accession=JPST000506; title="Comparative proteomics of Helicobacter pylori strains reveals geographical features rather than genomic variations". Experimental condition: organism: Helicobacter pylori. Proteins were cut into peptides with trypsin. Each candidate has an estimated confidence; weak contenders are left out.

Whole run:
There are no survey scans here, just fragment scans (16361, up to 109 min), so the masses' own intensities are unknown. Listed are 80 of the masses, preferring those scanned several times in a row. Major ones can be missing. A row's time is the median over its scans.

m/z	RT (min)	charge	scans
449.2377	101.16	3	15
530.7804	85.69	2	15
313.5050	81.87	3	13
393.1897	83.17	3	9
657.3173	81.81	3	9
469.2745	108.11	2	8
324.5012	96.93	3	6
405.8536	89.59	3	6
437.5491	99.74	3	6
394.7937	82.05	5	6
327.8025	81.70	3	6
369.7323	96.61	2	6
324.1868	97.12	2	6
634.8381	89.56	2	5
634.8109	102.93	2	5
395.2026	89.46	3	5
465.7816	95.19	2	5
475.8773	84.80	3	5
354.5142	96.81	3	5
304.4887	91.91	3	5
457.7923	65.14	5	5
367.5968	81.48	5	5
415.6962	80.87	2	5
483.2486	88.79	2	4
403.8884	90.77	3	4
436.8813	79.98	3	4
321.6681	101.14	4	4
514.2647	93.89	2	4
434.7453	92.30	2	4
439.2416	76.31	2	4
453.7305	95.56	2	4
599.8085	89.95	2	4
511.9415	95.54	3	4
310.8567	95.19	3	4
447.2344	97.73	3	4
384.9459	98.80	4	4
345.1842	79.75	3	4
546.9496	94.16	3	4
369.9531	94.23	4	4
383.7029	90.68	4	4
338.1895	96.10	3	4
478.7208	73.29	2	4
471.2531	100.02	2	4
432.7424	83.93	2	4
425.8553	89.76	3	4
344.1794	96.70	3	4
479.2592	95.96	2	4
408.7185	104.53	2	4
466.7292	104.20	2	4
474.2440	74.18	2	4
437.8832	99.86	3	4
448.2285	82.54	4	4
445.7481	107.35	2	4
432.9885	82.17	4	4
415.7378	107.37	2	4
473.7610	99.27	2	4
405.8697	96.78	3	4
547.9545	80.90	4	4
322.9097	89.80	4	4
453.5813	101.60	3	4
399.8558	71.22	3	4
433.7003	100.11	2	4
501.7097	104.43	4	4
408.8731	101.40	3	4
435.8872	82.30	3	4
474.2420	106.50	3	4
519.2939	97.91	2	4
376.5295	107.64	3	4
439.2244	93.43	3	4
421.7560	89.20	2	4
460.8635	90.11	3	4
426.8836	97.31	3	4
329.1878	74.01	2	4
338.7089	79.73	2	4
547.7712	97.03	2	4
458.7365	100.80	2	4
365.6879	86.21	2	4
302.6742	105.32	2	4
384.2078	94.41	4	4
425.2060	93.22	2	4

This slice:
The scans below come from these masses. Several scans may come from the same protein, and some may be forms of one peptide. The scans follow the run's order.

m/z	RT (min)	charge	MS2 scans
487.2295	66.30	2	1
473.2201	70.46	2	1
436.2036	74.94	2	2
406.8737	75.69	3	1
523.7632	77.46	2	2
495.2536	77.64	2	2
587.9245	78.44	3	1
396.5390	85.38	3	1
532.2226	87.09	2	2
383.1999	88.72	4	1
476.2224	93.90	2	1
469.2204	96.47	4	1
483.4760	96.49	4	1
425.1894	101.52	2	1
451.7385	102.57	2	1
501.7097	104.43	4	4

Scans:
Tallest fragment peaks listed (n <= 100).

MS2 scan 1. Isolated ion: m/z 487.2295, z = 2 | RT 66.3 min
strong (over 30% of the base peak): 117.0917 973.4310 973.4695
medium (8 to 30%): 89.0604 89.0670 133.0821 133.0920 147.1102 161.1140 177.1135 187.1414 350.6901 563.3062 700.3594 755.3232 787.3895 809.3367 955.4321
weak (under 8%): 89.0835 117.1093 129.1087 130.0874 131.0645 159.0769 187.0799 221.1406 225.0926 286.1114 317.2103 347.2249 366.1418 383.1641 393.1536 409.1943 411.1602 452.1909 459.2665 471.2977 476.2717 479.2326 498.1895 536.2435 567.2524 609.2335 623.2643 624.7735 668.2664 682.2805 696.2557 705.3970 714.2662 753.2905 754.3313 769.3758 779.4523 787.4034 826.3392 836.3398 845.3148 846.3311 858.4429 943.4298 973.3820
Assignments: 147.1102 -> y1, 347.2249 -> y3, 476.2717 -> y4, 563.3062 -> y5, 700.3594 -> y6, 350.6901 -> y6++, 787.3895 -> y7, 858.4429 -> y8, 411.1602 -> b4, 498.1895 -> b5, 714.2662 -> b7, 130.0874 -> y1-NH3, 769.3758 -> y7-H2O, 393.1536 -> b4-H2O, 609.2335 -> b6-H2O, 696.2557 -> b7-H2O, 809.3367 -> b8-H2O, 159.0769 -> a2, 383.1641 -> a4
ID: DASHSESLK
Confidence in the match: confident, 99%

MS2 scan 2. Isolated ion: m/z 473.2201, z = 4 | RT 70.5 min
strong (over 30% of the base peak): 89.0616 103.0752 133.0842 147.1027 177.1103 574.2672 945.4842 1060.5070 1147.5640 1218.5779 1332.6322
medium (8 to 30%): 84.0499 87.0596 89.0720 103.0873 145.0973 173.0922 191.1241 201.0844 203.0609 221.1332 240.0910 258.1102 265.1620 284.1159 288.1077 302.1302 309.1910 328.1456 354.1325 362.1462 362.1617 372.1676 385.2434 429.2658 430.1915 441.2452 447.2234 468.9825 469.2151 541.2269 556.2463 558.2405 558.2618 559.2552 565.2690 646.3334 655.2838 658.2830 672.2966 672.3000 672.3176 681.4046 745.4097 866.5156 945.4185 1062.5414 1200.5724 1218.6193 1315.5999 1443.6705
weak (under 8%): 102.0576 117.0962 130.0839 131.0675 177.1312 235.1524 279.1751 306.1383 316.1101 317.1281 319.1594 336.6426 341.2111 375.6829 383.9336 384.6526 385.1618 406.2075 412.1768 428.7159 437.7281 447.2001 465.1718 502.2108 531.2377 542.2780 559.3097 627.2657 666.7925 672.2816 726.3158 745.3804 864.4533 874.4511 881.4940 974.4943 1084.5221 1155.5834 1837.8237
Assignments: 559.3097 -> y4, 646.3334 -> y5, 745.4097 -> y6, 874.4511 -> y7, 437.7281 -> y7++, 945.4842 -> y8, 1060.5070 -> y9, 1147.5640 -> y10, 574.2672 -> y10++, 1218.5779 -> y11, 1332.6322 -> y12, 173.0922 -> b2, 302.1302 -> b3, 430.1915 -> b4, 558.2618 -> b5, 672.2966 -> b6, 130.0839 -> y1-NH3, 542.2780 -> y4-NH3, 681.4046 -> y6-CH4SO, 428.7159 -> y7-H2O++, 565.2690 -> y10-H2O++, 1200.5724 -> y11-H2O, 1315.5999 -> y12-NH3, 1443.6705 -> y13-NH3, 412.1768 -> b4-H2O, 541.2269 -> b5-NH3, 726.3158 -> b7-NH3, 145.0973 -> a2
ID: TAEQQNASDAEVSHM[Oxidation]KK
Confidence in the match: confident, 99%

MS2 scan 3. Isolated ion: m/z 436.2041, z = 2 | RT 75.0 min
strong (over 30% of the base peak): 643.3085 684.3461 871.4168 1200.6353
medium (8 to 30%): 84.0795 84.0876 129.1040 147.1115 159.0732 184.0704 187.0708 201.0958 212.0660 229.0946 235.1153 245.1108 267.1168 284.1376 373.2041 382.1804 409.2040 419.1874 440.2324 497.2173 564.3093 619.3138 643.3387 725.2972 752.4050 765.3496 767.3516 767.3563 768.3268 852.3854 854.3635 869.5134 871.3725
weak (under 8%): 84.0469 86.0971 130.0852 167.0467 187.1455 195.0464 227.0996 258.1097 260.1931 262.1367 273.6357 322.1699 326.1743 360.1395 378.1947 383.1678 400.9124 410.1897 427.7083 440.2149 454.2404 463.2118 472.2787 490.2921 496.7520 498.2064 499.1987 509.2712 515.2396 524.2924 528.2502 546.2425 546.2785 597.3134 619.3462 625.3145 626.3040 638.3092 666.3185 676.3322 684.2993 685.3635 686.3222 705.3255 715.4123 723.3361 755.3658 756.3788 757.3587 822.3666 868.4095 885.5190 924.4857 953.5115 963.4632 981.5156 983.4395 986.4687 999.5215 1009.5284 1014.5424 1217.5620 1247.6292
Assignments: 147.1115 -> y1, 262.1367 -> y2, 409.2040 -> y3, 273.6357 -> y4++, 643.3085 -> y5, 322.1699 -> y5++, 757.3587 -> y6, 229.0946 -> b2, 463.2118 -> b4, 725.2972 -> b6, 130.0852 -> y1-NH3, 245.1108 -> y2-NH3, 528.2502 -> y4-H2O, 625.3145 -> y5-H2O, 626.3040 -> y5-NH3, 212.0660 -> b2-NH3, 201.0958 -> a2, 84.0795 -> immonium K-NH3
ID: NNPHFDK
Confidence in the match: confident, 99%

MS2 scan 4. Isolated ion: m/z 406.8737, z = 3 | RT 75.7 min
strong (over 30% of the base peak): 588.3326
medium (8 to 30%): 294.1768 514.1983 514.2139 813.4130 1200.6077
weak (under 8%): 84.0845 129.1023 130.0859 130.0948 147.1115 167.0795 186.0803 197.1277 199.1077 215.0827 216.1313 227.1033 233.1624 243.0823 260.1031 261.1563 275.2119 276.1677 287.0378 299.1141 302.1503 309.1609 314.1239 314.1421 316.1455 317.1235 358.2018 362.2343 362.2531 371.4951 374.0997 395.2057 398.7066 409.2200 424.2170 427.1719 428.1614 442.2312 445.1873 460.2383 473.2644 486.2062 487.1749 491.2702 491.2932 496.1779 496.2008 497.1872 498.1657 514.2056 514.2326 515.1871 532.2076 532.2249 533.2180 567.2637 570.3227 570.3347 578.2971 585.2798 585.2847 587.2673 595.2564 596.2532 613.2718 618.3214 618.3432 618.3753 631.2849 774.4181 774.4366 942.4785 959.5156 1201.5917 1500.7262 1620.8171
Assignments: 147.1115 -> y1, 275.2119 -> y2, 362.2343 -> y3, 588.3326 -> y5, 774.4366 -> y7, 959.5156 -> y9, 260.1031 -> b2, 317.1235 -> b3, 445.1873 -> b4, 532.2249 -> b5, 631.2849 -> b6, 129.1023 -> y1-H2O, 130.0859 -> y1-NH3, 473.2644 -> y4-H2O, 570.3227 -> y5-H2O, 942.4785 -> y9-NH3, 243.0823 -> b2-NH3, 299.1141 -> b3-H2O, 427.1719 -> b4-H2O, 428.1614 -> b4-NH3, 514.2056 -> b5-H2O, 515.1871 -> b5-NH3, 613.2718 -> b6-H2O, 197.1277 -> internal-VP, 199.1077 -> internal-PE-CO, 227.1033 -> internal-PE, 442.2312 -> internal-PESK
ID: QMGQSVPESKK
Confidence in the match: confident, 99%

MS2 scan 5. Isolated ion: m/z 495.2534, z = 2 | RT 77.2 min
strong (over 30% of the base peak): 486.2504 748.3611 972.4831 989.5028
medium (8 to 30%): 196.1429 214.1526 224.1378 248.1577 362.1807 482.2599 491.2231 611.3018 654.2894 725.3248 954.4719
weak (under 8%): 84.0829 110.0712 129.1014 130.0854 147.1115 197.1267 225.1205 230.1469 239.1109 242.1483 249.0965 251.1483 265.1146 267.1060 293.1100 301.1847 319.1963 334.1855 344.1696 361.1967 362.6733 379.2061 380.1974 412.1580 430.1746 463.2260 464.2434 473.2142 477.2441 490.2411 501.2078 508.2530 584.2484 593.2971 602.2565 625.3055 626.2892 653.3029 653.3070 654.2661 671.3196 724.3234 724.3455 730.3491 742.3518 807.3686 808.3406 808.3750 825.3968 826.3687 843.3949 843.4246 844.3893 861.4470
Assignments: 147.1115 -> y1, 248.1577 -> y2, 319.1963 -> y3, 482.2599 -> y4, 611.3018 -> y5, 748.3611 -> y6, 861.4470 -> y7, 242.1483 -> b2, 379.2061 -> b3, 508.2530 -> b4, 671.3196 -> b5, 742.3518 -> b6, 843.3949 -> b7, 129.1014 -> y1-H2O, 130.0854 -> y1-NH3, 230.1469 -> y2-H2O, 301.1847 -> y3-H2O, 464.2434 -> y4-H2O, 593.2971 -> y5-H2O, 730.3491 -> y6-H2O, 843.4246 -> y7-H2O, 224.1378 -> b2-H2O, 225.1205 -> b2-NH3, 361.1967 -> b3-H2O, 362.1807 -> b3-NH3, 490.2411 -> b4-H2O, 491.2231 -> b4-NH3, 653.3029 -> b5-H2O, 654.2894 -> b5-NH3, 724.3455 -> b6-H2O, 725.3248 -> b6-NH3, 362.6733 -> b6-H2O++, 825.3968 -> b7-H2O, 826.3687 -> b7-NH3, 214.1526 -> a2, 486.2504 -> parent-H2O++, 989.5028 -> parent, 239.1109 -> internal-HE-CO, 249.0965 -> internal-HE-H2O, 251.1483 -> internal-LH, 267.1060 -> internal-HE, 293.1100 -> internal-EY, 501.2078 -> internal-HEYA, 110.0712 -> immonium H
ID: QLHEYATK
Confidence in the match: confident, 99%

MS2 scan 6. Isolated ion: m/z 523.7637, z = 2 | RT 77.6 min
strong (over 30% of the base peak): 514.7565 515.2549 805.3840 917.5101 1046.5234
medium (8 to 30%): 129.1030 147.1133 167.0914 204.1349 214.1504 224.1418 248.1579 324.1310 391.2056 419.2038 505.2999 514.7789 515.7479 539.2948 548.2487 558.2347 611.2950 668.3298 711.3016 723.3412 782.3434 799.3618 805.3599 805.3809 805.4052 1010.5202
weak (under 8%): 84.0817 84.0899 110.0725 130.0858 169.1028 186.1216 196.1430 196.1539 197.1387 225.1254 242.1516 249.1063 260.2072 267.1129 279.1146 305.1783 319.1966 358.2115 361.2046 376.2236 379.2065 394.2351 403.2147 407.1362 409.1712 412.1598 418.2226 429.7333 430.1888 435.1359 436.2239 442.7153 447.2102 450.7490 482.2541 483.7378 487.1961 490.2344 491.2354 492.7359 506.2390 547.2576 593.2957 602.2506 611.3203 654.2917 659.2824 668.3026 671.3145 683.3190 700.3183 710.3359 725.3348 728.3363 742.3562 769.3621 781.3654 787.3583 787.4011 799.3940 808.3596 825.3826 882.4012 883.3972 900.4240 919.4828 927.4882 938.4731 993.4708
Against scan 5, this peptide measures about 57.02 Da heavier. The peaks in common include scan 5's b2, y1, y2, y3, y4 and y5. Shifted by that mass: scan 5's b3 to 436.2239, b5 to 728.3363, b6 to 799.3618, b7 to 900.4240, y6 to 805.3840.
Assignments: 147.1133 -> y1, 248.1579 -> y2, 319.1966 -> y3, 482.2541 -> y4, 611.2950 -> y5, 805.3840 -> y6, 242.1516 -> b2, 436.2239 -> b3, 728.3363 -> b5, 799.3618 -> b6, 900.4240 -> b7, 129.1030 -> y1-H2O, 130.0858 -> y1-NH3, 593.2957 -> y5-H2O, 787.3583 -> y6-H2O, 224.1418 -> b2-H2O, 225.1254 -> b2-NH3, 418.2226 -> b3-H2O, 419.2038 -> b3-NH3, 547.2576 -> b4-H2O, 548.2487 -> b4-NH3, 710.3359 -> b5-H2O, 711.3016 -> b5-NH3, 781.3654 -> b6-H2O, 782.3434 -> b6-NH3, 882.4012 -> b7-H2O, 883.3972 -> b7-NH3, 514.7565 -> parent-H2O++, 515.2549 -> parent-NH3++, 1046.5234 -> parent, 84.0817 -> immonium K-NH3, 110.0725 -> immonium H
ID: QLH[Carbamidomethyl]EYATK
Confidence in the match: likely, 75%

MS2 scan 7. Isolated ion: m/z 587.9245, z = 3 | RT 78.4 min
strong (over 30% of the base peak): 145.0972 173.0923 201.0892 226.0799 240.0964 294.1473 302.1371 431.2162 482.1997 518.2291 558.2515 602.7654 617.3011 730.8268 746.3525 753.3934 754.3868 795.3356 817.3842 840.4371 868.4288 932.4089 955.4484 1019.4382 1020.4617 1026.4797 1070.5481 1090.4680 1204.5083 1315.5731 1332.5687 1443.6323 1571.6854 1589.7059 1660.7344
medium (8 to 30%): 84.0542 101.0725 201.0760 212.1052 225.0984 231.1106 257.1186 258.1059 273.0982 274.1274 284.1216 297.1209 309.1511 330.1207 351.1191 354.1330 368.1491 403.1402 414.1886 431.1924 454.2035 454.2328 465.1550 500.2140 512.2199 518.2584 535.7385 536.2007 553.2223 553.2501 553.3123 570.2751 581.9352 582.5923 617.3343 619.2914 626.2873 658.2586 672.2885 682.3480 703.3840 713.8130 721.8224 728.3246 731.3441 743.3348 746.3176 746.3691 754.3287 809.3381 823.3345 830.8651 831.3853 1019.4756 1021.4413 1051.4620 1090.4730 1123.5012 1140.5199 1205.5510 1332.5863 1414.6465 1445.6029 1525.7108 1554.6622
Relative to scan 2, the neutral mass is about 128.10 Da lighter. Shared peaks include scan 2's b2, b3, b5 and b6. Moved by the same mass: scan 2's y5 to 518.2291 (y4 here), y6 to 617.3011 (y5 here), y7 to 746.3525 (y6 here), y8 to 817.3842 (y7 here), y9 to 932.4089 (y8 here).
Assignments: 294.1473 -> y2, 518.2291 -> y4, 617.3011 -> y5, 746.3525 -> y6, 817.3842 -> y7, 932.4089 -> y8, 1019.4382 -> y9, 1090.4730 -> y10, 1204.5083 -> y11, 602.7654 -> y11++, 1332.5863 -> y12, 730.8268 -> y13++, 1589.7059 -> y14, 795.3356 -> y14++, 1660.7344 -> y15, 830.8651 -> y15++, 173.0923 -> b2, 302.1371 -> b3, 558.2515 -> b5, 672.2885 -> b6, 743.3348 -> b7, 414.1886 -> y3-NH3, 682.3480 -> y6-CH4SO, 955.4484 -> y9-CH4SO, 1026.4797 -> y10-CH4SO, 1140.5199 -> y11-CH4SO, 1315.5731 -> y12-NH3, 1443.6323 -> y13-NH3, 721.8224 -> y13-H2O++, 1571.6854 -> y14-H2O, 284.1216 -> b3-H2O, 145.0972 -> a2, 581.9352 -> parent-H2O+++, 225.0984 -> internal-SH, 240.0964 -> internal-EQ-H2O, 258.1059 -> internal-EQ
ID: TAEQQNASDAEVSHM[Oxidation]K
Confidence in the match: confident, 99%

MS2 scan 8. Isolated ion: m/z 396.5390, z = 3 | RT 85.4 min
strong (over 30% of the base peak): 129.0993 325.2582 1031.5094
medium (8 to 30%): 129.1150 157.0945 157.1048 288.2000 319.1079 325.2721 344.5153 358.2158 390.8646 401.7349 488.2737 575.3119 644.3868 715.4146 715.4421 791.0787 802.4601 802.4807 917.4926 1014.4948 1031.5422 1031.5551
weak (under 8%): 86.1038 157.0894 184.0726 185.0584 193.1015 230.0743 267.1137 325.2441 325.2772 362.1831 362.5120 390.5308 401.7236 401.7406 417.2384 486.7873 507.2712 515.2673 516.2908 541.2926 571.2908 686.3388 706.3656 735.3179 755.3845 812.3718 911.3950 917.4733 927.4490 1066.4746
Assignments: 644.3868 -> y5, 715.4146 -> y6, 358.2158 -> y6++, 802.4601 -> y7, 401.7349 -> y7++, 917.4733 -> y8, 1031.5094 -> y9, 157.0945 -> b2, 1014.4948 -> y9-NH3, 390.8646 -> parent-NH3+++, 129.1150 -> immonium R
ID: GVNDSANNLKR
Confidence in the match: probable, 90%

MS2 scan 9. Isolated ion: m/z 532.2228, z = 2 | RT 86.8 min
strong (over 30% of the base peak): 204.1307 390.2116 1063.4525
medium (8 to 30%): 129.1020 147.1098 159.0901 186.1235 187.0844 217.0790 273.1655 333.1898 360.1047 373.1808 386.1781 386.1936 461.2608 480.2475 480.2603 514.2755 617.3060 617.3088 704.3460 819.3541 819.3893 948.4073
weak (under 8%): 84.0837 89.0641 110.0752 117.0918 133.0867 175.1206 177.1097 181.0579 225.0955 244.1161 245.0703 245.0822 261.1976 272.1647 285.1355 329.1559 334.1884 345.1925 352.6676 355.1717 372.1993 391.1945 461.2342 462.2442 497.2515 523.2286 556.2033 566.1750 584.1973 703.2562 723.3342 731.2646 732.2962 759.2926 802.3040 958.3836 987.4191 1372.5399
Assignments: 175.1206 -> y1, 333.1898 -> y3, 480.2603 -> y4, 617.3088 -> y5, 704.3460 -> y6, 819.3893 -> y7, 948.4073 -> y8, 360.1047 -> b3, 584.1973 -> b5, 731.2646 -> b6, 802.3040 -> b7, 462.2442 -> y4-H2O, 566.1750 -> b5-H2O, 217.0790 -> a2, 556.2033 -> a5, 523.2286 -> parent-H2O++, 1063.4525 -> parent
ID: DEDSHFASR
Confidence in the match: confident, 99%

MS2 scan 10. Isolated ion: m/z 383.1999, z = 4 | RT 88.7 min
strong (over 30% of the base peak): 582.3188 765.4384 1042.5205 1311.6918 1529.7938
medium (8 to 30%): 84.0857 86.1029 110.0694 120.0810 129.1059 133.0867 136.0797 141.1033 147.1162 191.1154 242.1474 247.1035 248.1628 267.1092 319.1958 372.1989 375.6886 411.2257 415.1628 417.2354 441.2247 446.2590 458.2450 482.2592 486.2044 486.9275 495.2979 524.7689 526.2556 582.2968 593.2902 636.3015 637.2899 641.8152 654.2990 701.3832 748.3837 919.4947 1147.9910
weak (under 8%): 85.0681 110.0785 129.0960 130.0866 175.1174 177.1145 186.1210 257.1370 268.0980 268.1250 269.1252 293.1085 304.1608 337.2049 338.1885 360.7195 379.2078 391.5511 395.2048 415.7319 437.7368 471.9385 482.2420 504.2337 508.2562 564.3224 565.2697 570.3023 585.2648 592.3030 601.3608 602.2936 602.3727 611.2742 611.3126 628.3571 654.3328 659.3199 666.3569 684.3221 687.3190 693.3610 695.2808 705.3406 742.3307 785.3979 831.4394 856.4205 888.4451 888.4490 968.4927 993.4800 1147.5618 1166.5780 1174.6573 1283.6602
Assignments: 147.1162 -> y1, 248.1628 -> y2, 319.1958 -> y3, 482.2592 -> y4, 611.3126 -> y5, 1311.6918 -> y10, 486.9275 -> y11+++, 919.4947 -> b7, 524.7689 -> b8++, 641.8152 -> b10++, 130.0866 -> y1-NH3, 593.2902 -> y5-H2O, 191.1154 -> a2, 1529.7938 -> parent, 110.0694 -> immonium H, 120.0810 -> immonium F
ID: AFHKQLH[Carbamidomethyl]EYATK
Confidence in the match: unlikely, 25%
Not ruled out: AFH[Carbamidomethyl]KQLHEYATK (unlikely, 20%); [Carbamidomethyl]-AFHKQLHEYATK (unlikely, 10%); AFHK[Carbamidomethyl]QLHEYATK (unlikely, 10%)

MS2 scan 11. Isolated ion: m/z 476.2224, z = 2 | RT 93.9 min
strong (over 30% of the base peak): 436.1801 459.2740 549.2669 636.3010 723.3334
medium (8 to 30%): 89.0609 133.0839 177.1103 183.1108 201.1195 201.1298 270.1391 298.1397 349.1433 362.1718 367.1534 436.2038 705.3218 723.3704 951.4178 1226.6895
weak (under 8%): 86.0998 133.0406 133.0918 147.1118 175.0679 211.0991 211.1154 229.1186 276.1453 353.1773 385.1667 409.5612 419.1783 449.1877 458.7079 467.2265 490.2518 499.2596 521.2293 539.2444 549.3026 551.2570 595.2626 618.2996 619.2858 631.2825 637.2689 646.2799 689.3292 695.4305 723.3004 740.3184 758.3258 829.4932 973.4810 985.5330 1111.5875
Assignments: 147.1118 -> y1, 436.1801 -> y3, 549.2669 -> y4, 636.3010 -> y5, 723.3334 -> y6, 362.1718 -> y6++, 229.1186 -> b2, 618.2996 -> y5-H2O, 619.2858 -> y5-NH3, 705.3218 -> y6-H2O, 298.1397 -> b3-H2O, 385.1667 -> b4-H2O, 201.1195 -> a2, 467.2265 -> parent-H2O++
ID: EVSSLC[Carbamidomethyl]EK
Confidence in the match: confident, 98%

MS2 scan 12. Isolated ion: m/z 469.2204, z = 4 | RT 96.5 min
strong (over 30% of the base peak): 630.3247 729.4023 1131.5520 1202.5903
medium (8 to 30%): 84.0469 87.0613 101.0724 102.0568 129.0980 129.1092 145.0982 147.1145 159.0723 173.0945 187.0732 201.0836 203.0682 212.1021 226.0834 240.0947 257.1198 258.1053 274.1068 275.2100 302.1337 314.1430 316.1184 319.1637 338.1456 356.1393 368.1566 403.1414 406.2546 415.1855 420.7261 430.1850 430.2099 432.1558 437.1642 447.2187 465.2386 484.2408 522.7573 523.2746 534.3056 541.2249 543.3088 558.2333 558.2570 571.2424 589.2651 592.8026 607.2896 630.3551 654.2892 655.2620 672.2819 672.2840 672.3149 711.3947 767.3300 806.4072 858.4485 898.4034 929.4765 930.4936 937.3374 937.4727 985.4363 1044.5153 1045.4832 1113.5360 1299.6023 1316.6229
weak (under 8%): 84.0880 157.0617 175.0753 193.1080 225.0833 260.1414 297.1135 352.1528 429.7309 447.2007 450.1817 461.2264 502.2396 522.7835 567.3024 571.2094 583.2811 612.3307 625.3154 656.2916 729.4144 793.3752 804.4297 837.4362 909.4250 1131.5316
Against scan 2, the neutral mass is about 16.00 Da lighter. The peaks in common include scan 2's b2, b3, b4, b5 and b6. Shifted by that mass, divided by the ion's charge: scan 2's y4 to 543.3088, y6 to 729.4023, y7 to 858.4485, y7++ to 429.7309, y8 to 929.4765.
Assignments: 147.1145 -> y1, 275.2100 -> y2, 406.2546 -> y3, 543.3088 -> y4, 729.4023 -> y6, 858.4485 -> y7, 429.7309 -> y7++, 929.4765 -> y8, 465.2386 -> y8++, 1044.5153 -> y9, 522.7573 -> y9++, 1131.5520 -> y10, 1202.5903 -> y11, 1316.6229 -> y12, 173.0945 -> b2, 302.1337 -> b3, 430.1850 -> b4, 558.2570 -> b5, 672.2840 -> b6, 612.3307 -> y5-H2O, 711.3947 -> y6-H2O, 420.7261 -> y7-H2O++, 1113.5360 -> y10-H2O, 1299.6023 -> y12-NH3, 541.2249 -> b5-NH3, 654.2892 -> b6-H2O, 655.2620 -> b6-NH3, 145.0982 -> a2, 187.0732 -> internal-DA, 203.0682 -> internal-SD, 260.1414 -> internal-MK, 356.1393 -> internal-SHM, 415.1855 -> internal-DAEV, 101.0724 -> immonium Q
ID: TAEQQNASDAEVSHMKK
Confidence in the match: confident, 99%

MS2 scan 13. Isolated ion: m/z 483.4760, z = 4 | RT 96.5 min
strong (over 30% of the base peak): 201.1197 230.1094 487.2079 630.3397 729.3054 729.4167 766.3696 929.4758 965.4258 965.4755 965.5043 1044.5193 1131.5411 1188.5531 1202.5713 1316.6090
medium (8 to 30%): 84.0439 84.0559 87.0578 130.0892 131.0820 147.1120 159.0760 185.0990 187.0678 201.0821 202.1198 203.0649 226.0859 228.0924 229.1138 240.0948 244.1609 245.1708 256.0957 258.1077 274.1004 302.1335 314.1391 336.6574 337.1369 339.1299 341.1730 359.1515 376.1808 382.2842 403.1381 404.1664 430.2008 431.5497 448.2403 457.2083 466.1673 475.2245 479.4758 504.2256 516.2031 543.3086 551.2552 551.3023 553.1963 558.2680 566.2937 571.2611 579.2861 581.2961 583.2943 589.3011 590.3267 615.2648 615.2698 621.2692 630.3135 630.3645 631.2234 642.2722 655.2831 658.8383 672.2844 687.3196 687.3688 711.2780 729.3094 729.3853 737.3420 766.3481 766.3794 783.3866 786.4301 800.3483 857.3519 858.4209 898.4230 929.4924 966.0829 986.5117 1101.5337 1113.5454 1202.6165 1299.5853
Compared with scan 12, this peptide measures about 57.02 Da heavier. Recurring here: that scan's y1, y4, y6, y8, y9, y10, y11 and y12. Shifted by that mass: scan 12's b2 to 230.1094, b3 to 359.1515, b4 to 487.2079, b5 to 615.2698, b6 to 729.3094.
Assignments: 147.1120 -> y1, 543.3086 -> y4, 630.3397 -> y5, 729.4167 -> y6, 929.4924 -> y8, 1044.5193 -> y9, 1131.5411 -> y10, 1202.5713 -> y11, 1316.6090 -> y12, 159.0760 -> b1, 230.1094 -> b2, 359.1515 -> b3, 487.2079 -> b4, 615.2698 -> b5, 729.3094 -> b6, 800.3483 -> b7, 1113.5454 -> y10-H2O, 1299.5853 -> y12-NH3, 131.0820 -> a1, 202.1198 -> a2, 274.1004 -> internal-ASD, 84.0439 -> immonium E-H2O
ID: [Carbamidomethyl]-TAEQQNASDAEVSHMKK
Confidence in the match: probable, 85%

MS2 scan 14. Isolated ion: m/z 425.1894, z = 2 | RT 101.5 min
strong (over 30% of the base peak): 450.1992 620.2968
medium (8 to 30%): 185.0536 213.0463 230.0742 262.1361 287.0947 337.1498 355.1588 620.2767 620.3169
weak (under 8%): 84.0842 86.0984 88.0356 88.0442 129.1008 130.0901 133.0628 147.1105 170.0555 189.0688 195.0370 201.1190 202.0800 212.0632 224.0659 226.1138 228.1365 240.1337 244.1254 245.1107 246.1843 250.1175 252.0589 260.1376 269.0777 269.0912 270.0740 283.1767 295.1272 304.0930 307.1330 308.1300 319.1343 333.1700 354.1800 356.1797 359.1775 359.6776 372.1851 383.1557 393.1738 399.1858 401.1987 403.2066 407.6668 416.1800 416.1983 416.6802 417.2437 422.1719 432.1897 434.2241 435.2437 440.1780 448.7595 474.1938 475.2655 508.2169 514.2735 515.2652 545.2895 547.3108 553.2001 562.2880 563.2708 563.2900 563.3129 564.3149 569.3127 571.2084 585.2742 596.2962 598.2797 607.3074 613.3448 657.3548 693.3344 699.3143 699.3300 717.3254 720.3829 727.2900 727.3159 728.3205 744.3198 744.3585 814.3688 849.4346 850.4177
Assignments: 147.1105 -> y1, 262.1361 -> y2, 393.1738 -> y3, 450.1992 -> y4, 563.2708 -> y5, 620.2968 -> y6, 230.0742 -> b2, 287.0947 -> b3, 129.1008 -> y1-H2O, 244.1254 -> y2-H2O, 245.1107 -> y2-NH3, 432.1897 -> y4-H2O, 717.3254 -> y7-NH3, 212.0632 -> b2-H2O, 213.0463 -> b2-NH3, 270.0740 -> b3-NH3, 383.1557 -> b4-NH3, 440.1780 -> b5-NH3, 571.2084 -> b6-NH3, 202.0800 -> a2, 416.1800 -> parent-H2O++, 416.6802 -> parent-NH3++, 189.0688 -> internal-GM, 304.0930 -> internal-GMD
ID: DNGIGMDK
Confidence in the match: confident, 99%

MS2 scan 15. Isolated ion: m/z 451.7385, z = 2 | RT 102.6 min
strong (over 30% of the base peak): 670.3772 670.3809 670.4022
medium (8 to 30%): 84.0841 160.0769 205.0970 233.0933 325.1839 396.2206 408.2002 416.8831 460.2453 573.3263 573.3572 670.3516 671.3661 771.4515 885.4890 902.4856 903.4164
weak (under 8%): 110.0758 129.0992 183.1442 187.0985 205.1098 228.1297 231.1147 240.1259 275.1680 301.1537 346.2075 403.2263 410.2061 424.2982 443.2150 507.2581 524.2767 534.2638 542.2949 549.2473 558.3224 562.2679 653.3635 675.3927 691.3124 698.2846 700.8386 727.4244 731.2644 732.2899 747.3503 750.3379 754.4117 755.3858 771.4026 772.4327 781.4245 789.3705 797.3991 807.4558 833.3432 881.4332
Assignments: 275.1680 -> y2, 346.2075 -> y3, 460.2453 -> y4, 573.3263 -> y5, 670.3809 -> y6, 233.0933 -> b2, 129.0992 -> y1-H2O, 653.3635 -> y6-NH3, 205.0970 -> a2, 325.1839 -> internal-PLN, 396.2206 -> internal-PLNA, 524.2767 -> internal-PLNAQ
ID: MTPLNAQK
Confidence in the match: confident, 99%

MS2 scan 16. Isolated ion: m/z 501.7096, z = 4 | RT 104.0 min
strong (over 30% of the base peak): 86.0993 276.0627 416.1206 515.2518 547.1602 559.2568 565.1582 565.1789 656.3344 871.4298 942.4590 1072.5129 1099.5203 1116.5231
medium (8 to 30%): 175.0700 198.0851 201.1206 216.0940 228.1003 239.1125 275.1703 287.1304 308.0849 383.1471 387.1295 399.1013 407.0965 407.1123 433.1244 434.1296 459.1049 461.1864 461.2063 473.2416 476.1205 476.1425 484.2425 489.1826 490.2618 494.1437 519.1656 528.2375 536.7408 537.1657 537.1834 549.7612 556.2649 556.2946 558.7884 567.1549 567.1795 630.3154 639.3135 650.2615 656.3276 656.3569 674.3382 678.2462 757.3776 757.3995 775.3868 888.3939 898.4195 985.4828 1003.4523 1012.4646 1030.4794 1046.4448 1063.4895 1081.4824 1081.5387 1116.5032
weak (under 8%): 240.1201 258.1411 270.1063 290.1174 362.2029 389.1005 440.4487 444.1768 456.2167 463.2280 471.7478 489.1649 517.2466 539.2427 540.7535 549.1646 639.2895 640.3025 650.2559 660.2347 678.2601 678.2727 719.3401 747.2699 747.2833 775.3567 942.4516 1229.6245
Assignments: -
ID: unidentified

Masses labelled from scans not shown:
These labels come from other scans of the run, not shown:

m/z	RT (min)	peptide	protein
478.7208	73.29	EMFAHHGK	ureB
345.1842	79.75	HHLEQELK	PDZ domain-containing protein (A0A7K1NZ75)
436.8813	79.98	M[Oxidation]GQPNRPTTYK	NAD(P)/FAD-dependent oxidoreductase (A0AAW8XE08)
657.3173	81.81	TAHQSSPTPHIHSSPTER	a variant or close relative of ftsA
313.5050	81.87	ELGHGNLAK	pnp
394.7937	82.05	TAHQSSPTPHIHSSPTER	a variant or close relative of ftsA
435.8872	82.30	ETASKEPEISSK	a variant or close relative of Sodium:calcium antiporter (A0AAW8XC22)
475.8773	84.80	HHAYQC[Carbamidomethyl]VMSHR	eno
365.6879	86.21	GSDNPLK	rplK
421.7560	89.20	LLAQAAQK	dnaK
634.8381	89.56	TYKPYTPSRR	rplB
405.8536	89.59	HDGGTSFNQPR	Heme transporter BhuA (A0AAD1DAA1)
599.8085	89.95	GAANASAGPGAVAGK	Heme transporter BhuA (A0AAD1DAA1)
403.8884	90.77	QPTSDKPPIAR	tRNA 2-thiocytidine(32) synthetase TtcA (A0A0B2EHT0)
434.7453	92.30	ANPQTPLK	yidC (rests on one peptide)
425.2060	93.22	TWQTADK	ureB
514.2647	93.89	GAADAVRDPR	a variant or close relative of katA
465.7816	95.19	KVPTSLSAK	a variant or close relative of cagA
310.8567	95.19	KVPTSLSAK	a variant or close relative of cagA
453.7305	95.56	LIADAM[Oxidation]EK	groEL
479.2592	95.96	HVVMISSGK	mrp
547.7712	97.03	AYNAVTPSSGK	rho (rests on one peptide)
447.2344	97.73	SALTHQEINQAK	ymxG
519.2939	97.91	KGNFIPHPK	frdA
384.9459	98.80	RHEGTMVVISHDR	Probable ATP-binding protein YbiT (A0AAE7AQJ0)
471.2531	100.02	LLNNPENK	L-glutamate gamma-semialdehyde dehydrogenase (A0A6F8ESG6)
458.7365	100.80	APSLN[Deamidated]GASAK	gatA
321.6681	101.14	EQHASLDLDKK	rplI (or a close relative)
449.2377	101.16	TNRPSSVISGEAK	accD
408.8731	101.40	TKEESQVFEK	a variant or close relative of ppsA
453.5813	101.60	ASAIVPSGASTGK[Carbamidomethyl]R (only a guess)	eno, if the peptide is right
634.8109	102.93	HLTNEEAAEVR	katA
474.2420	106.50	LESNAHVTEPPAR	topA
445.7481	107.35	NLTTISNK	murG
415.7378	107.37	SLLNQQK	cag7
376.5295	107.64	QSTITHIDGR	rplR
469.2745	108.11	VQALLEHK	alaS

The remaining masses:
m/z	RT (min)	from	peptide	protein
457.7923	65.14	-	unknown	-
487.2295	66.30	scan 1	DASHSESLK	htpG
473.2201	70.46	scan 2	TAEQQNASDAEVSHM[Oxidation]KK	DUF465 domain-containing protein (A0A024C2Q9)
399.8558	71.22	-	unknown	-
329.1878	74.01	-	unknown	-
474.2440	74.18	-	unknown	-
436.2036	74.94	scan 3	NNPHFDK	DUF465 domain-containing protein (A0A024C2Q9)
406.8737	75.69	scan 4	QMGQSVPESKK	htpG
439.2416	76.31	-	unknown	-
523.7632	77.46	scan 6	QLH[Carbamidomethyl]EYATK (uncertain)	DUF1104 domain-containing protein (A0A7K1P0Q4), if the peptide is right
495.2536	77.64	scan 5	QLHEYATK	DUF1104 domain-containing protein (A0A7K1P0Q4)
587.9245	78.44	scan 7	TAEQQNASDAEVSHM[Oxidation]K	DUF465 domain-containing protein (A0A024C2Q9)
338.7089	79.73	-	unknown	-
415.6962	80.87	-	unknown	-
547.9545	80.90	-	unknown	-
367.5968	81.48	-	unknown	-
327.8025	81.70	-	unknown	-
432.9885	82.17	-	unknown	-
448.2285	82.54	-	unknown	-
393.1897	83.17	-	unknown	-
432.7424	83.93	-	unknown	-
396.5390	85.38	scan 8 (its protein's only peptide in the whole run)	GVNDSANNLKR	Radical SAM protein (A0A1Q9JC31) (rests on one peptide)
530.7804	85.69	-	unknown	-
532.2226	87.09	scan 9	DEDSHFASR	htpG
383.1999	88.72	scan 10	AFHKQLH[Carbamidomethyl]EYATK (only a guess)	DUF1104 domain-containing protein (A0A7K1P0Q4), if the peptide is right
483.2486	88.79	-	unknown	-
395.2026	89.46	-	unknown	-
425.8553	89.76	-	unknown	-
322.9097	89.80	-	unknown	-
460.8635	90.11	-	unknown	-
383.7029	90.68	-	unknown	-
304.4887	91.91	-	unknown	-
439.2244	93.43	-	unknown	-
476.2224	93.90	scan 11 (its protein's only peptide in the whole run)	EVSSLC[Carbamidomethyl]EK	Aminotransferase class V-fold PLP-dependent enzyme (A0ABD7CCP7) (rests on one peptide)
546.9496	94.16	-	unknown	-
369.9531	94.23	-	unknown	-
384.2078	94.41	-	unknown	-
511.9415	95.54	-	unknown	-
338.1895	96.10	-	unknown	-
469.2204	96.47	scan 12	TAEQQNASDAEVSHMKK	DUF465 domain-containing protein (A0A024C2Q9)
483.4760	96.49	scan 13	[Carbamidomethyl]-TAEQQNASDAEVSHMKK	DUF465 domain-containing protein (A0A024C2Q9)
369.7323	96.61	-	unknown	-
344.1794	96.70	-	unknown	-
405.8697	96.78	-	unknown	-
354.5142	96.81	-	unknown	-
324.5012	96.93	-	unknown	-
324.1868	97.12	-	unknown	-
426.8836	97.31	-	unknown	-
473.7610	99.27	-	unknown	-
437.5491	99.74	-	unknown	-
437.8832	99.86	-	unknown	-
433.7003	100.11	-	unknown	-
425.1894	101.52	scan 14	DNGIGMDK	htpG
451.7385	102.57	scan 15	MTPLNAQK	truD
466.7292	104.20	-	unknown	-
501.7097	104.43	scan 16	unknown	-
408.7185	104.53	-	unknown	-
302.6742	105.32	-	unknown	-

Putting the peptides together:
- Scans 1, 4, 9 and 14: 4 peptides of Chaperone protein HtpG (htpG, P56116). These scans cover residues 79-86, 179-187, 483-491 and 551-561 of its 621 residues.
- Scans 2, 3, 7, 12 and 13: 3 peptides of DUF465 domain-containing protein (AA973_05620, A0A024C2Q9). These scans cover residues 15-21 and 35-51 of its 76 residues.